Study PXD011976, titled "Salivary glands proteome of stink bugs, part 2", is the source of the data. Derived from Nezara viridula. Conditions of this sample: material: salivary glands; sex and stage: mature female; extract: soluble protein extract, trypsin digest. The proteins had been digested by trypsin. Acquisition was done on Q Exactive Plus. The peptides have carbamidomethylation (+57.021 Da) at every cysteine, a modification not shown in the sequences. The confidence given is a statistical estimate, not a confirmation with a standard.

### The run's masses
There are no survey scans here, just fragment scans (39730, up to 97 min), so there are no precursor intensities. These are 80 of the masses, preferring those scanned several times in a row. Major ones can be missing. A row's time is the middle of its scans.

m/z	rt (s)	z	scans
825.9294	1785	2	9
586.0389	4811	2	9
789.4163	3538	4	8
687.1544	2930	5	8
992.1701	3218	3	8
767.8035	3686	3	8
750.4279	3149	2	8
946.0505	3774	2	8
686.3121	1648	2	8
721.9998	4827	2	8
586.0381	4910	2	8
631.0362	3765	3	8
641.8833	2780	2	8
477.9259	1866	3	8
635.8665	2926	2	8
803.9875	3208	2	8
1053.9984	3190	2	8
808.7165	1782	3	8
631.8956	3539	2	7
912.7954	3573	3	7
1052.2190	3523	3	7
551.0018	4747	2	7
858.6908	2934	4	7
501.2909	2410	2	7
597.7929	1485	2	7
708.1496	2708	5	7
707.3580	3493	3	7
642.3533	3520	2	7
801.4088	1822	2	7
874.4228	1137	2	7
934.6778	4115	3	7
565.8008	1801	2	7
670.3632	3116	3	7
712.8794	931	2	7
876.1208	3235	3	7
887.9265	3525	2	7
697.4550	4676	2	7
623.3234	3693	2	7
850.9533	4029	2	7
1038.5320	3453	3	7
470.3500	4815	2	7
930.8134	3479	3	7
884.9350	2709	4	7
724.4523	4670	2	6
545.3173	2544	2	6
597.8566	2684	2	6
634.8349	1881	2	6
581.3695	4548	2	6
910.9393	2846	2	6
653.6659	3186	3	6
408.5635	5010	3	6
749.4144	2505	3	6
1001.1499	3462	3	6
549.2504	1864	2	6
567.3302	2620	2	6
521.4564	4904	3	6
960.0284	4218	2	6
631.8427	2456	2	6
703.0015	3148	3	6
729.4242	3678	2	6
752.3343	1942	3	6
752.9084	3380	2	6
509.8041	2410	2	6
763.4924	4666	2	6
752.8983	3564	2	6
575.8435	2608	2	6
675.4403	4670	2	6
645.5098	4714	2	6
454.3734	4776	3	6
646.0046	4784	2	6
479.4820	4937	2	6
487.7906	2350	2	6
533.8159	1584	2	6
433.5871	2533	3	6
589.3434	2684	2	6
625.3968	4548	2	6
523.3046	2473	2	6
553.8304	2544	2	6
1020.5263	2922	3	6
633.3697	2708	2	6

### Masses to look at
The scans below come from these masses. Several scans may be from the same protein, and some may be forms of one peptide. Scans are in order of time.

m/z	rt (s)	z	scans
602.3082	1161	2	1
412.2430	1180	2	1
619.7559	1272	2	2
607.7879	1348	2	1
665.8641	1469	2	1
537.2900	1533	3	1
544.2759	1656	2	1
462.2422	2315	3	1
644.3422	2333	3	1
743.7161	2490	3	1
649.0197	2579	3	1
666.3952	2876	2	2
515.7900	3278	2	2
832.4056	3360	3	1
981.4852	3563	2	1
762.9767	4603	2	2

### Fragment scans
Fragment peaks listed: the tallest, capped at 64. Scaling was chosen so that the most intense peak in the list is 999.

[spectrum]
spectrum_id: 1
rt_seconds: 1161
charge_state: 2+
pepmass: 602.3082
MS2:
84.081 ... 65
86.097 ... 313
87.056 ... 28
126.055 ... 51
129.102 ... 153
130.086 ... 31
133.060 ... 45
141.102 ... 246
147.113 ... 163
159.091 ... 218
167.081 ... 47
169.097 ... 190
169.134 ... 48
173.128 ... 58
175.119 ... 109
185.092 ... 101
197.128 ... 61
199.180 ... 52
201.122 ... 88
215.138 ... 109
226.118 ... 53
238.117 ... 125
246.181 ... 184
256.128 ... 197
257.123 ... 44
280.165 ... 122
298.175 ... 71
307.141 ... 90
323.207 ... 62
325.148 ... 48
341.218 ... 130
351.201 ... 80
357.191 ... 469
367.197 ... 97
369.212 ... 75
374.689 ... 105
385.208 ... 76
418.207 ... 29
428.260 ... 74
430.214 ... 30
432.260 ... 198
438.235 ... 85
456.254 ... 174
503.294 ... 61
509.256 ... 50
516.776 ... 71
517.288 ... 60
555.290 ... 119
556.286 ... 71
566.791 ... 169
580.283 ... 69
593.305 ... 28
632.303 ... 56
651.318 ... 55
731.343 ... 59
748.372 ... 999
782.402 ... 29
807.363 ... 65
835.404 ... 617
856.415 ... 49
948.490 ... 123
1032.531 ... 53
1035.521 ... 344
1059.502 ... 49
ID: APSLSPAYQNR (0.99)
Protein: mitogen-activated protein kinase kinase (NEZAVI_LOCUS2251, A0A9P0H367)
Interpreted peaks: y1 +R at 175.119, y4 +YQN at 580.283, y5 +A at 651.318, y6 +P at 748.372, y6^2+ at 374.689, y7 +S at 835.404, y7^2+ at 418.207, y8 +L at 948.490, y9 +S at 1035.521, y10^2+ +P at 566.791, b2 +AP at 169.097, b3 +S at 256.128, b4 +L at 369.212, y6-17 at 731.343, y9-18^2+ at 509.256, b3-18 at 238.117, b4-18 at 351.201, b5-18 at 438.235, a2 at 141.102, a4 at 341.218, precursor-18^2+ at 593.305, PS-18 internal at 167.081, SL-28 internal at 173.128, PS internal at 185.092, SL internal at 201.122, PSL-18 internal at 280.165, PSL internal at 298.175, PSLS internal at 385.208, immonium L/I at 86.097, immonium N at 87.056

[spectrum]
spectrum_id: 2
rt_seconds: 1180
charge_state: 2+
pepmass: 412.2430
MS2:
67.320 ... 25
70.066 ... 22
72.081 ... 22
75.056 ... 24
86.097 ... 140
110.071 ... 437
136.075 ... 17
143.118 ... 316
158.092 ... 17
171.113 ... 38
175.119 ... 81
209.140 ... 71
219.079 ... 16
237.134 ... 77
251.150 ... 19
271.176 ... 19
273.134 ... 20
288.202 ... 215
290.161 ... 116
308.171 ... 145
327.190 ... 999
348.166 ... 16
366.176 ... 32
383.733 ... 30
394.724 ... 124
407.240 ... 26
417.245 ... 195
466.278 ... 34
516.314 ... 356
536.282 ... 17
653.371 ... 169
ID: GIHVELR (0.99)
Protein: Large ribosomal subunit protein eL21 (NEZAVI_LOCUS3645, A0A9P0H3L7)
Interpreted peaks: y1 +R at 175.119, y2 +L at 288.202, y3 +E at 417.245, y4 +V at 516.314, y5 +H at 653.371, y5^2+ at 327.190, y6^2+ +I at 383.733, b2 +GI at 171.113, b3 +H at 308.171, b4 +V at 407.240, b5 +E at 536.282, y1-17 at 158.092, y2-17 at 271.176, b3-18 at 290.161, a2 at 143.118, HV-28 internal at 209.140, HV internal at 237.134, IH internal at 251.150, HVE-18 internal at 348.166, HVE internal at 366.176, immonium V at 72.081, immonium L/I at 86.097, immonium H at 110.071

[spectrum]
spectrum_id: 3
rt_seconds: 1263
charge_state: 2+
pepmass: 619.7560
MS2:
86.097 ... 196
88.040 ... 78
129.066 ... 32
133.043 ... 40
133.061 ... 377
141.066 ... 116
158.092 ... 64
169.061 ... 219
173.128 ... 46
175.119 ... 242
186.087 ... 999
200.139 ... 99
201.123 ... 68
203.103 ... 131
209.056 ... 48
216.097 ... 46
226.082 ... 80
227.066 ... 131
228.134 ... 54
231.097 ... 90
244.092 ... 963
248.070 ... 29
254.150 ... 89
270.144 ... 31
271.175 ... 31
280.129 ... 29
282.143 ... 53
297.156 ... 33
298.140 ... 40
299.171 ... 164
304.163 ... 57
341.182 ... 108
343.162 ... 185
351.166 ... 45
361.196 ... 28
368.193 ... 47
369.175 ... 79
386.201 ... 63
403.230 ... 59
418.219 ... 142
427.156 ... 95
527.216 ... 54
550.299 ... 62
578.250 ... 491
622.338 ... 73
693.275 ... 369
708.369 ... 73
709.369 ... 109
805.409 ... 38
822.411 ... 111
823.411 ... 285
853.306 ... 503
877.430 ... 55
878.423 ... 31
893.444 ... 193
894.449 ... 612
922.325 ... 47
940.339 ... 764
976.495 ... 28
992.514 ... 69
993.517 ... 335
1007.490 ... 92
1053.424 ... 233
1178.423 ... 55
ID: no confident match
Seems to contain ions of: DQVANSAFVER [z=2] - y1 at 175.119, b2 at 244.092, y2 at 304.163, b3 at 343.162, y3 at 403.230, y4 at 550.299, y6 at 708.369, y7 at 822.411, y8 at 893.444, y9 at 992.514

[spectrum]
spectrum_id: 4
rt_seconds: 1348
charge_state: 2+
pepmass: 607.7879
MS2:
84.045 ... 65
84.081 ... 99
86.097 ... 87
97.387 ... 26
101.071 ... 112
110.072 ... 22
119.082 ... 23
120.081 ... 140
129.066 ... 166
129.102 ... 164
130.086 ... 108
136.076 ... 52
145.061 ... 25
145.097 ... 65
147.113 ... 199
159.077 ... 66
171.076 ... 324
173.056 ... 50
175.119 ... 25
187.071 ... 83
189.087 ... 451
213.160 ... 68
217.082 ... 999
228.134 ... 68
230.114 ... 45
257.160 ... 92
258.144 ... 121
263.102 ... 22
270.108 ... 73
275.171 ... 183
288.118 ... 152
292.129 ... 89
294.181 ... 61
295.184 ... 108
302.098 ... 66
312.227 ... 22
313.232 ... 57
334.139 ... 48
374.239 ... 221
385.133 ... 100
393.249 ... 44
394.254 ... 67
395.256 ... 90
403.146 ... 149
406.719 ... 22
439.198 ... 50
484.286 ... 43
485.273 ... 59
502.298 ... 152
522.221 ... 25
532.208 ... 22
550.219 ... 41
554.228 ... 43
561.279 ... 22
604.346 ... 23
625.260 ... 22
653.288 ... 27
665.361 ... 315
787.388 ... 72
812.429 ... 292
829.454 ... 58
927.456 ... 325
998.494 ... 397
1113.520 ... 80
ID: TDADFYQVQK (0.99)
Protein: Band 7 domain-containing protein (NEZAVI_LOCUS14165, A0A9P0HR03)
Interpreted peaks: y1 +K at 147.113, y2 +Q at 275.171, y3 +V at 374.239, y4 +Q at 502.298, y5 +Y at 665.361, y6 +F at 812.429, y6^2+ at 406.719, y7 +D at 927.456, y8 +A at 998.494, y9 +D at 1113.520, b2 +TD at 217.082, b3 +A at 288.118, b4 +D at 403.146, b5 +F at 550.219, y1-18 at 129.102, y1-17 at 130.086, y2-18 at 257.160, y2-17 at 258.144, y4-18 at 484.286, y4-17 at 485.273, b3-18 at 270.108, b4-18 at 385.133, b5-18 at 532.208, a2 at 189.087, a5 at 522.221, DA-28 internal at 159.077, DA internal at 187.071, QV internal at 228.134, DF internal at 263.102, YQ internal at 292.129, DAD internal at 302.098, ADF internal at 334.139, FYQ internal at 439.198, DFYQ internal at 554.228, immonium Q-17 at 84.045, immonium K-17 at 84.081, immonium Q at 101.071, immonium F at 120.081, immonium Y at 136.076

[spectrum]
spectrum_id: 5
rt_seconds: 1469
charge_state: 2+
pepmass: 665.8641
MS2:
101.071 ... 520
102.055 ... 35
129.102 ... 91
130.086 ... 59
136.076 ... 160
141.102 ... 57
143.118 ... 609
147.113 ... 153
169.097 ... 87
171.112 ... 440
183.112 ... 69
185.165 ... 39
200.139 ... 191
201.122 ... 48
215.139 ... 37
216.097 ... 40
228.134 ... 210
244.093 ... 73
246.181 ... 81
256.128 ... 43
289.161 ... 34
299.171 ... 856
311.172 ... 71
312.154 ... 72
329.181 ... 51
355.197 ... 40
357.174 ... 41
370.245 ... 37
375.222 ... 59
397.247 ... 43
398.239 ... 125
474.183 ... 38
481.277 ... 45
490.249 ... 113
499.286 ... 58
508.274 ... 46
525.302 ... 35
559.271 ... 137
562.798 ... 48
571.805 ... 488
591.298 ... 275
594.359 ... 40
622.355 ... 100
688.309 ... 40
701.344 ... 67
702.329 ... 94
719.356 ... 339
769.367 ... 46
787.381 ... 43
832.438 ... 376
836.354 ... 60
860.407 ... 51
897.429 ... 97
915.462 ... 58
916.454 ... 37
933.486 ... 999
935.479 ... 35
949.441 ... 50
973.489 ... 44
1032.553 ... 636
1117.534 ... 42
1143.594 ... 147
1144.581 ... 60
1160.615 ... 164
ID: AVQVTLQTDEVK (0.99)
Protein: Band 7 domain-containing protein (NEZAVI_LOCUS14165, A0A9P0HR03)
Interpreted peaks: y1 +K at 147.113, y2 +V at 246.181, y3 +E at 375.222, y4 +D at 490.249, y5 +T at 591.298, y6 +Q at 719.356, y7 +L at 832.438, y8 +T at 933.486, y9 +V at 1032.553, y10 +Q at 1160.615, b2 +AV at 171.112, b3 +Q at 299.171, b4 +V at 398.239, b5 +T at 499.286, y1-18 at 129.102, y1-17 at 130.086, y6-18 at 701.344, y6-17 at 702.329, y8-17 at 916.454, y10-17 at 1143.594, y10-18^2+ at 571.805, b5-18 at 481.277, b6-18 at 594.359, a2 at 143.118, a4 at 370.245, VT-18 internal at 183.112, VQ-28 internal at 200.139, VT internal at 201.122, TL internal at 215.139, VQ internal at 228.134, QVT-18 internal at 311.172, QVT internal at 329.181, QTDE internal at 474.183, immonium Q at 101.071, immonium E at 102.055

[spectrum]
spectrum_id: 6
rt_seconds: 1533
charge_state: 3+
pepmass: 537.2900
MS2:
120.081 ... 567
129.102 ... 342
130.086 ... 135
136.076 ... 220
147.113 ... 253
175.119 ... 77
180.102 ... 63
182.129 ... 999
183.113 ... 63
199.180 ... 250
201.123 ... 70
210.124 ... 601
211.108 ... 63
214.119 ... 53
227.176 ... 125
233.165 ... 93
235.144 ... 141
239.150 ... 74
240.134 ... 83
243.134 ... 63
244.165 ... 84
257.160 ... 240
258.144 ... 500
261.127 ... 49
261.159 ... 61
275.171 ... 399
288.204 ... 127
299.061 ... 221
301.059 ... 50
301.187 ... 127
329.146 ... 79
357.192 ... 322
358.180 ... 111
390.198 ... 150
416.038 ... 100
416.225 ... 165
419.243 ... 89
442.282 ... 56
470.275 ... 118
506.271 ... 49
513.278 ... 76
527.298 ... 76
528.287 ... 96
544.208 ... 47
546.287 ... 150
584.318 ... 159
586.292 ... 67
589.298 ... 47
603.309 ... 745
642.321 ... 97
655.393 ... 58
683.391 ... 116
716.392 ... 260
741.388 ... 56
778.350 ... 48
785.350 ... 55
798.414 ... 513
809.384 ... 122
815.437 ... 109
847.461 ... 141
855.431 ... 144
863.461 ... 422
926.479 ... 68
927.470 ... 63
ID: ILEVNSVNVEGATHK (0.90)
Protein: Sorting nexin-27 (NEZAVI_LOCUS11238, A0A9P0HH38)
Interpreted peaks: y1 +K at 147.113, y5 at 513.278, y6 +E at 642.321, y7 +V at 741.388, y8 +N at 855.431, b2 +IL at 227.176, y1-18 at 129.102, y1-17 at 130.086, a2 at 199.180

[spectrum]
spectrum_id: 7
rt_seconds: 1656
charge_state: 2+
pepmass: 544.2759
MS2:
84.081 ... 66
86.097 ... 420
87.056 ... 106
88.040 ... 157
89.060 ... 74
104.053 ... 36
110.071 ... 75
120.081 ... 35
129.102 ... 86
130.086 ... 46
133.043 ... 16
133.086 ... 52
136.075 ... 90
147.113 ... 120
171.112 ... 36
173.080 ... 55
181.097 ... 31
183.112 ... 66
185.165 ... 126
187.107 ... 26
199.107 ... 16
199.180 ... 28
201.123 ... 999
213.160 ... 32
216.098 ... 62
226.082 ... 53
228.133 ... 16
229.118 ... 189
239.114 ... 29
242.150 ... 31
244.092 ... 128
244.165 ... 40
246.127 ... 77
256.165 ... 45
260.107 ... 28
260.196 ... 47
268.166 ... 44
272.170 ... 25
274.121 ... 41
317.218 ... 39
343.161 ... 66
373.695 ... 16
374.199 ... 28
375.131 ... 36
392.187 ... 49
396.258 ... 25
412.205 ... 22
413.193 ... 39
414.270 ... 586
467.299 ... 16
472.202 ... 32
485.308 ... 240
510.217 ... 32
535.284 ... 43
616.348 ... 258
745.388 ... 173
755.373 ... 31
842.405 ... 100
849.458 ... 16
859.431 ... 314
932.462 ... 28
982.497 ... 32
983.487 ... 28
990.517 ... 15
ID: DLNEMAPGLK (0.99)
Protein: Band 7 domain-containing protein (NEZAVI_LOCUS14165, A0A9P0HR03)
Interpreted peaks: y1 +K at 147.113, y2 +L at 260.196, y3 +G at 317.218, y4 +P at 414.270, y5 +A at 485.308, y6 +M at 616.348, y7 +E at 745.388, y8 +N at 859.431, b2 +DL at 229.118, b3 +N at 343.161, b4 +E at 472.202, y1-18 at 129.102, y1-17 at 130.086, y4-18 at 396.258, y8-17 at 842.405, a1 at 88.040, a2 at 201.123, GL internal at 171.112, NE-28 internal at 216.098, NE-18 internal at 226.082, LN internal at 228.133, NE internal at 244.092, PGL internal at 268.166, NEM internal at 375.131, immonium K-17 at 84.081, immonium L/I at 86.097, immonium N at 87.056, immonium M at 104.053

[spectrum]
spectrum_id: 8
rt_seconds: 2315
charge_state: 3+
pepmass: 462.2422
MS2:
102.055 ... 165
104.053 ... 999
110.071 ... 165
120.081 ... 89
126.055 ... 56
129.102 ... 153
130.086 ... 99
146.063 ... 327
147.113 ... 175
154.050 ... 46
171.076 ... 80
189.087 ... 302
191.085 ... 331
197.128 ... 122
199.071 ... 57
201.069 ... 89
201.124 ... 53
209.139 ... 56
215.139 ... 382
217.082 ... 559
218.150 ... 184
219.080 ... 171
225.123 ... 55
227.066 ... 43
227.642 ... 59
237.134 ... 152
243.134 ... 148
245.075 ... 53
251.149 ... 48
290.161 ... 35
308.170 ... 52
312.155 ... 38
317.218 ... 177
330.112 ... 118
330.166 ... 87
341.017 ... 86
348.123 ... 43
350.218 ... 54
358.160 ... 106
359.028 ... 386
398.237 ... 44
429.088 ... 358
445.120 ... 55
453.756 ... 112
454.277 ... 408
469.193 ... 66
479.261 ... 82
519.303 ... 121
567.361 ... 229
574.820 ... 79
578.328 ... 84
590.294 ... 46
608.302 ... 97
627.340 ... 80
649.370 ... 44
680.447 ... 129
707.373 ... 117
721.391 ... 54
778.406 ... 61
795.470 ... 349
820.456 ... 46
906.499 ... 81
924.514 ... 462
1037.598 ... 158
ID: MSEIEDLIHVAK (0.99)
Protein: Band 7 domain-containing protein (NEZAVI_LOCUS14165, A0A9P0HR03)
Interpreted peaks: y1 +K at 147.113, y2 +A at 218.150, y3 +V at 317.218, y4 +H at 454.277, y4^2+ at 227.642, y5 +I at 567.361, y6 +L at 680.447, y7 +D at 795.470, y7^2+ at 398.237, y8 +E at 924.514, y9 +I at 1037.598, y9^2+ at 519.303, y11^2+ +SE at 627.340, b2 +MS at 219.080, b3 +E at 348.123, y1-18 at 129.102, y1-17 at 130.086, y2-17 at 201.124, y8-18 at 906.499, y8-18^2+ at 453.756, y10-18^2+ at 574.820, b2-18 at 201.069, b3-18 at 330.112, a2 at 191.085, SE-28 internal at 189.087, SE-18 internal at 199.071, HV-28 internal at 209.139, EI-28 internal at 215.139, SE internal at 217.082, EI-18 internal at 225.123, ED-18 internal at 227.066, HV internal at 237.134, EI internal at 243.134, ED internal at 245.075, IH internal at 251.149, HVA internal at 308.170, SEI-18 internal at 312.155, SEI internal at 330.166, IHV internal at 350.218, IED internal at 358.160, DLIH internal at 479.261, immonium E at 102.055, immonium M at 104.053, immonium H at 110.071

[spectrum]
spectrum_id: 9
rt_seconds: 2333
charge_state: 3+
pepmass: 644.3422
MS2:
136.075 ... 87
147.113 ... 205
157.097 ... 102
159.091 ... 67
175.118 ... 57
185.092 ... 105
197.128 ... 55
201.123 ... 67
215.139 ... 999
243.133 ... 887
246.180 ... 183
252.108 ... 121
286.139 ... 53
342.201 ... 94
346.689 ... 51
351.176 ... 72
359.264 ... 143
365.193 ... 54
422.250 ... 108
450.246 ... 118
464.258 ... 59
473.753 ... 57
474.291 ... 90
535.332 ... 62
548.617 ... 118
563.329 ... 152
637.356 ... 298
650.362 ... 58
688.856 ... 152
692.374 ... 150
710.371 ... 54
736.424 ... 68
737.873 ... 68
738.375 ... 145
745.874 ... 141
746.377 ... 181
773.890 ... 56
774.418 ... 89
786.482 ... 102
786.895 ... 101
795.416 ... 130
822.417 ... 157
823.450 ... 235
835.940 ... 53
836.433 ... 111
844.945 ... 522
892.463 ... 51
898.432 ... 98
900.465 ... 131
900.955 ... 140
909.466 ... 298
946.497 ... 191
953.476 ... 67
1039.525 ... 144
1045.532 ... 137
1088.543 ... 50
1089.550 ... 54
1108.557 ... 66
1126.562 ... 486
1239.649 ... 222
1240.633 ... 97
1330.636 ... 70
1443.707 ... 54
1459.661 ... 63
ID: IEVVNHLSSESVYDIVK (0.99)
Protein: Band 7 domain-containing protein (NEZAVI_LOCUS14165, A0A9P0HR03)
Interpreted peaks: y1 +K at 147.113, y2 +V at 246.180, y3 +I at 359.264, y4 +D at 474.291, y5 +Y at 637.356, y6 +V at 736.424, y7 +S at 823.450, y9 +SE at 1039.525, y10 +S at 1126.562, y11 +L at 1239.649, y12^2+ +H at 688.856, y13^2+ +N at 745.874, y14^2+ +V at 795.416, y15^2+ +V at 844.945, y16^2+ +E at 909.466, b2 +IE at 243.133, b3 +V at 342.201, b6 +VNH at 692.374, b6^2+ at 346.689, b10 at 1108.557, y15-18^2+ at 835.940, y15-17^2+ at 836.433, y16-18^2+ at 900.465, y16-17^2+ at 900.955, a2 at 215.139, LS internal at 201.123, NH internal at 252.108, VNH internal at 351.176, NHL internal at 365.193, VVNH internal at 450.246, VNHL internal at 464.258, immonium Y at 136.075, y13^2+ isotope at 746.377

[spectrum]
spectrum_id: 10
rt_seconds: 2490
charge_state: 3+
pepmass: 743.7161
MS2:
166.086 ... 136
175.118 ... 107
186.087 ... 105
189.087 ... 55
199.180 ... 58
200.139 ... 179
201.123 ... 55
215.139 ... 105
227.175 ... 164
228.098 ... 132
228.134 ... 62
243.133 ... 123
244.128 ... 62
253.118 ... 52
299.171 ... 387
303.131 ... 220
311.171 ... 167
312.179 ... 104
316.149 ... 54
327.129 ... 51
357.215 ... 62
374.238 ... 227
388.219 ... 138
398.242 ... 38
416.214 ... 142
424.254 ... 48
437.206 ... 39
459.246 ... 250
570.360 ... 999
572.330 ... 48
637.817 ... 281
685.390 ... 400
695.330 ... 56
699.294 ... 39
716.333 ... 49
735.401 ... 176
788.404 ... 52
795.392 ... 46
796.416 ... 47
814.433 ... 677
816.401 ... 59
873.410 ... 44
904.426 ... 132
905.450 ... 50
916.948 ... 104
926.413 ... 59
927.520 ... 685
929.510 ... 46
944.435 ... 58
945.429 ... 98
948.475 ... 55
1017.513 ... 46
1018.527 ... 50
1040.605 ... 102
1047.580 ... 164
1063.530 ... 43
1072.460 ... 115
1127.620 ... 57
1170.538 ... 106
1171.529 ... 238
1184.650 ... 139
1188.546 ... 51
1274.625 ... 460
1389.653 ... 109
ID: none found

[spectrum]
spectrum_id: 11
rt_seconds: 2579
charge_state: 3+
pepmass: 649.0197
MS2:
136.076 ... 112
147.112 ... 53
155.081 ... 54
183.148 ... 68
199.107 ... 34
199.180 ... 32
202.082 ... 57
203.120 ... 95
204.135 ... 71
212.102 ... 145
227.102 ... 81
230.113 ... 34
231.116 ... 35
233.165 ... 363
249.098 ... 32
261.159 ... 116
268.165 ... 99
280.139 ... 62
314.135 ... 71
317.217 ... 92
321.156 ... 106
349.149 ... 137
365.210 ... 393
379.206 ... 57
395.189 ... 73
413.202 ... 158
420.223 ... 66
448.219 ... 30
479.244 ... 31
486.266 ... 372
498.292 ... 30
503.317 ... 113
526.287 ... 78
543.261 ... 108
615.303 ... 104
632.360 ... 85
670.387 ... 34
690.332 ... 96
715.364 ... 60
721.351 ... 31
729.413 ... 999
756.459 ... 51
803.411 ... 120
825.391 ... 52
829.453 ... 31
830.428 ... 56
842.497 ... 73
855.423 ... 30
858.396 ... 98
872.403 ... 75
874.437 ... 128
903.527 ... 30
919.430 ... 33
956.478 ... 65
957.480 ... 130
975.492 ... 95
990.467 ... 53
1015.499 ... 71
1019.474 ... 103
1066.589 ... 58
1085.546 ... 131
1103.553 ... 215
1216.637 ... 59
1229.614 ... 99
ID: FIYEHLATQIPESVIGK (0.99)
Protein: mitogen-activated protein kinase kinase (NEZAVI_LOCUS2251, A0A9P0H367)
Interpreted peaks: y1 +K at 147.112, y2 +G at 204.135, y3 +I at 317.217, y5 +SV at 503.317, y6 +E at 632.360, y7 +P at 729.413, y7^2+ at 365.210, y8 +I at 842.497, b2 +FI at 261.159, b5 +YEH at 690.332, b6 +L at 803.411, b7 +A at 874.437, b8 +T at 975.492, b9 +Q at 1103.553, b10 +I at 1216.637, b8-18 at 957.480, b8-18^2+ at 479.244, b9-18 at 1085.546, a2 at 233.165, PE-28 internal at 199.107, TQ-18 internal at 212.102, PE internal at 227.102, TQ internal at 230.113, PES internal at 314.135, PESV internal at 413.202, PESVI internal at 526.287, immonium Y at 136.076

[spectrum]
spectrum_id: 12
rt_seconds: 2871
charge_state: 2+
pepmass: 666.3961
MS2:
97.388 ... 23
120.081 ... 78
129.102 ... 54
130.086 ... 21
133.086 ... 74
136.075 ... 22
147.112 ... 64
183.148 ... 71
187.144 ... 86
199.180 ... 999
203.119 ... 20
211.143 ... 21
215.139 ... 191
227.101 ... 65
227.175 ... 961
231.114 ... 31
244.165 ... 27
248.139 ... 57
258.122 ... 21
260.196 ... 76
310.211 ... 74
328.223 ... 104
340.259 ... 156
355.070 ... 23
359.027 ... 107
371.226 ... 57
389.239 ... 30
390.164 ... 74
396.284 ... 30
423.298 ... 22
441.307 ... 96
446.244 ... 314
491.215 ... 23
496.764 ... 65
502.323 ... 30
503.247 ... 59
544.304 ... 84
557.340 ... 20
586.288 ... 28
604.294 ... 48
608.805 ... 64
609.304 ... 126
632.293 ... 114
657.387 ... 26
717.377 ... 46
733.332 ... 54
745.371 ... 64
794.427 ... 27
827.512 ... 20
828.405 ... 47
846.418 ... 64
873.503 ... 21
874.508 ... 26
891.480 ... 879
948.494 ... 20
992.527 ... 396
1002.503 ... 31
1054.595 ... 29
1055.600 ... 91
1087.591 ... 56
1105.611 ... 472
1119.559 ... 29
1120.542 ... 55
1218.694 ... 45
ID: LLLTPEYLELK (0.99)
Protein: Band 7 domain-containing protein (NEZAVI_LOCUS14165, A0A9P0HR03)
Interpreted peaks: y1 +K at 147.112, y2 +L at 260.196, y3 +E at 389.239, y4 +L at 502.323, y6 +EY at 794.427, y7 +P at 891.480, y7^2+ at 446.244, y8 +T at 992.527, y8^2+ at 496.764, y9 +L at 1105.611, y10 +L at 1218.694, b2 +LL at 227.175, b3 +L at 340.259, b4 +T at 441.307, y1-18 at 129.102, y1-17 at 130.086, y3-18 at 371.226, y9-18 at 1087.591, y9-18^2+ at 544.304, b4-18 at 423.298, a2 at 199.180, precursor-18^2+ at 657.387, LT-28 internal at 187.144, LT internal at 215.139, PE internal at 227.101, LLT-18 internal at 310.211, LLT internal at 328.223, PEY internal at 390.164, TPEY internal at 491.215, PEYL internal at 503.247, PEYLE internal at 632.293, PEYLEL internal at 745.371, immonium Y at 136.075

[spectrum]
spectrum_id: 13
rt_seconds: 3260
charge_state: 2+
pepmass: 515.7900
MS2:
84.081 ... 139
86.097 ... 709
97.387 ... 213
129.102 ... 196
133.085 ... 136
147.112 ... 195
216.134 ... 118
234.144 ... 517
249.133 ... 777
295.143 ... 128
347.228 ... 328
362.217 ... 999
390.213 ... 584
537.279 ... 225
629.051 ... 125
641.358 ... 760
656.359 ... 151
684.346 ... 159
ID: no reliable match

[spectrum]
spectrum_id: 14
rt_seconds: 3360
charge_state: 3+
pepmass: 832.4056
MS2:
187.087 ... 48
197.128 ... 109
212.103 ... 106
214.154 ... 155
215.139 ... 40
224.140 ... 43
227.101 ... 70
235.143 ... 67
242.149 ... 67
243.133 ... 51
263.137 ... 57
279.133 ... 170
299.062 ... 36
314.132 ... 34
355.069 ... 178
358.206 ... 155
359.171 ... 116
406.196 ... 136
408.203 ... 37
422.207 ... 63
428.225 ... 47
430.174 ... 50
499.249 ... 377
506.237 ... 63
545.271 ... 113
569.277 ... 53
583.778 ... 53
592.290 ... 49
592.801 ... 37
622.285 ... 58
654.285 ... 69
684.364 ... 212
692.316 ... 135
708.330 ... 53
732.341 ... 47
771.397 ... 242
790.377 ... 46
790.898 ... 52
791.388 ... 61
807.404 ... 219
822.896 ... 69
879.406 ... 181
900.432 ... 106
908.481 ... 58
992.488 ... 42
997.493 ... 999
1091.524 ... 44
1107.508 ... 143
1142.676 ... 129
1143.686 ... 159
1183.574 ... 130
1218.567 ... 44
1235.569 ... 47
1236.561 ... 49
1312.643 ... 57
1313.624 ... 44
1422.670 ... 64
ID: VYYGPNIPNFFWPESPQTPNK (0.90)
Protein: Band 7 domain-containing protein (NEZAVI_LOCUS14165, A0A9P0HR03)
Interpreted peaks: y3 +PNK at 358.206, y6 +PQT at 684.364, y7 +S at 771.397, y8 +E at 900.432, y9 +P at 997.493, y9^2+ at 499.249, y10 +W at 1183.574, y10^2+ at 592.290, b2 +VY at 263.137, b7 at 807.404, b11 at 1312.643, y10-17^2+ at 583.778, y11-17 at 1313.624, b7-17 at 790.377, a2 at 235.143, PN internal at 212.103, PE internal at 227.101, PES internal at 314.132, PNF internal at 359.171, PNFF internal at 506.237, PNFFW internal at 692.316

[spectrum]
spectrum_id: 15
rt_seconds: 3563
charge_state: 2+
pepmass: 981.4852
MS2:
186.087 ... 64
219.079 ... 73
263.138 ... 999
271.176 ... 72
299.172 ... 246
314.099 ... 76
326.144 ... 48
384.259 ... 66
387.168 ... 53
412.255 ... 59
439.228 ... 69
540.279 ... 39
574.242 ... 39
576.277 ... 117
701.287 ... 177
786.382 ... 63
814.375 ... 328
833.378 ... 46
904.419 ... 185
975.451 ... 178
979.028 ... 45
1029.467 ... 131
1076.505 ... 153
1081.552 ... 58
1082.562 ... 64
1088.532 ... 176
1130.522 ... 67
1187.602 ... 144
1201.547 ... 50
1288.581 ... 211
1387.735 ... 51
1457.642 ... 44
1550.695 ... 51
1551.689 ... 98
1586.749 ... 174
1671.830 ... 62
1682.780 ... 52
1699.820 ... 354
ID: GGALLSATSQPGFHMMIPF (0.90)
Protein: Band 7 domain-containing protein (NEZAVI_LOCUS14165, A0A9P0HR03)
Interpreted peaks: y2 +PF at 263.138, y9 at 1076.505, y14 at 1550.695, b3 +GGA at 186.087, b4 +L at 299.172, b5 +L at 412.255, b13 at 1187.602, b16 +HMM at 1586.749, b17 +I at 1699.820, a4 at 271.176, a5 at 384.259, a17 at 1671.830, PGFHMM internal at 701.287

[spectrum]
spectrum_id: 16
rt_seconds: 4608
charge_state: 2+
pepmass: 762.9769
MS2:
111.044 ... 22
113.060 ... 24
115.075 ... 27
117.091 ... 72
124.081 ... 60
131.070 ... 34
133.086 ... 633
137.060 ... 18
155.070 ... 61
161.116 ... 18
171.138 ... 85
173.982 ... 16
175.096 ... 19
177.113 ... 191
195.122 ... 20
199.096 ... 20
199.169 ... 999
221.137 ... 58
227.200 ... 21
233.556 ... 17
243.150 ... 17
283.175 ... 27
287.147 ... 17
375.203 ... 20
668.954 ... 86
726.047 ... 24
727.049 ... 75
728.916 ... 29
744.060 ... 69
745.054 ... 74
ID: no peptide assigned

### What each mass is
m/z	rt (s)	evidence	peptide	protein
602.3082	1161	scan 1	APSLSPAYQNR	mitogen-activated protein kinase kinase (A0A9P0H367)
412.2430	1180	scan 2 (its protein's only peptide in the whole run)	GIHVELR	Large ribosomal subunit protein eL21 (A0A9P0H3L7) (rests on one peptide)
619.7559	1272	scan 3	no label	-
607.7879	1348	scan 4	TDADFYQVQK	Band 7 domain-containing protein (A0A9P0HR03)
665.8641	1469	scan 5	AVQVTLQTDEVK	Band 7 domain-containing protein (A0A9P0HR03)
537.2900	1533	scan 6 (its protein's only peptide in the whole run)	ILEVNSVNVEGATHK	Sorting nexin-27 (A0A9P0HH38) (rests on one peptide)
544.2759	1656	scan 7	DLNEMAPGLK	Band 7 domain-containing protein (A0A9P0HR03)
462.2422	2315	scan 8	MSEIEDLIHVAK	Band 7 domain-containing protein (A0A9P0HR03)
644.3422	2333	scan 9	IEVVNHLSSESVYDIVK	Band 7 domain-containing protein (A0A9P0HR03)
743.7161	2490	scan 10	no label	-
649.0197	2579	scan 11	FIYEHLATQIPESVIGK	mitogen-activated protein kinase kinase (A0A9P0H367)
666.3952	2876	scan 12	LLLTPEYLELK	Band 7 domain-containing protein (A0A9P0HR03)
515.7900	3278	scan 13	no label	-
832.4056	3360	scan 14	VYYGPNIPNFFWPESPQTPNK	Band 7 domain-containing protein (A0A9P0HR03)
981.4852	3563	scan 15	GGALLSATSQPGFHMMIPF	Band 7 domain-containing protein (A0A9P0HR03)
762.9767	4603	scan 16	no label	-

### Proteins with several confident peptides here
- Scans 1 and 11: 2 peptides of mitogen-activated protein kinase kinase (NEZAVI_LOCUS2251, A0A9P0H367). These scans cover residues 204-220 and 338-348 of its 414 residues.
- Scans 4, 5, 7, 8, 9, 12, 14 and 15: 8 peptides of Band 7 domain-containing protein (NEZAVI_LOCUS14165, A0A9P0HR03). These scans cover residues 37-55, 61-72, 89-105, 155-164, 242-253, 258-267, 274-284 and 295-315 of its 317 residues.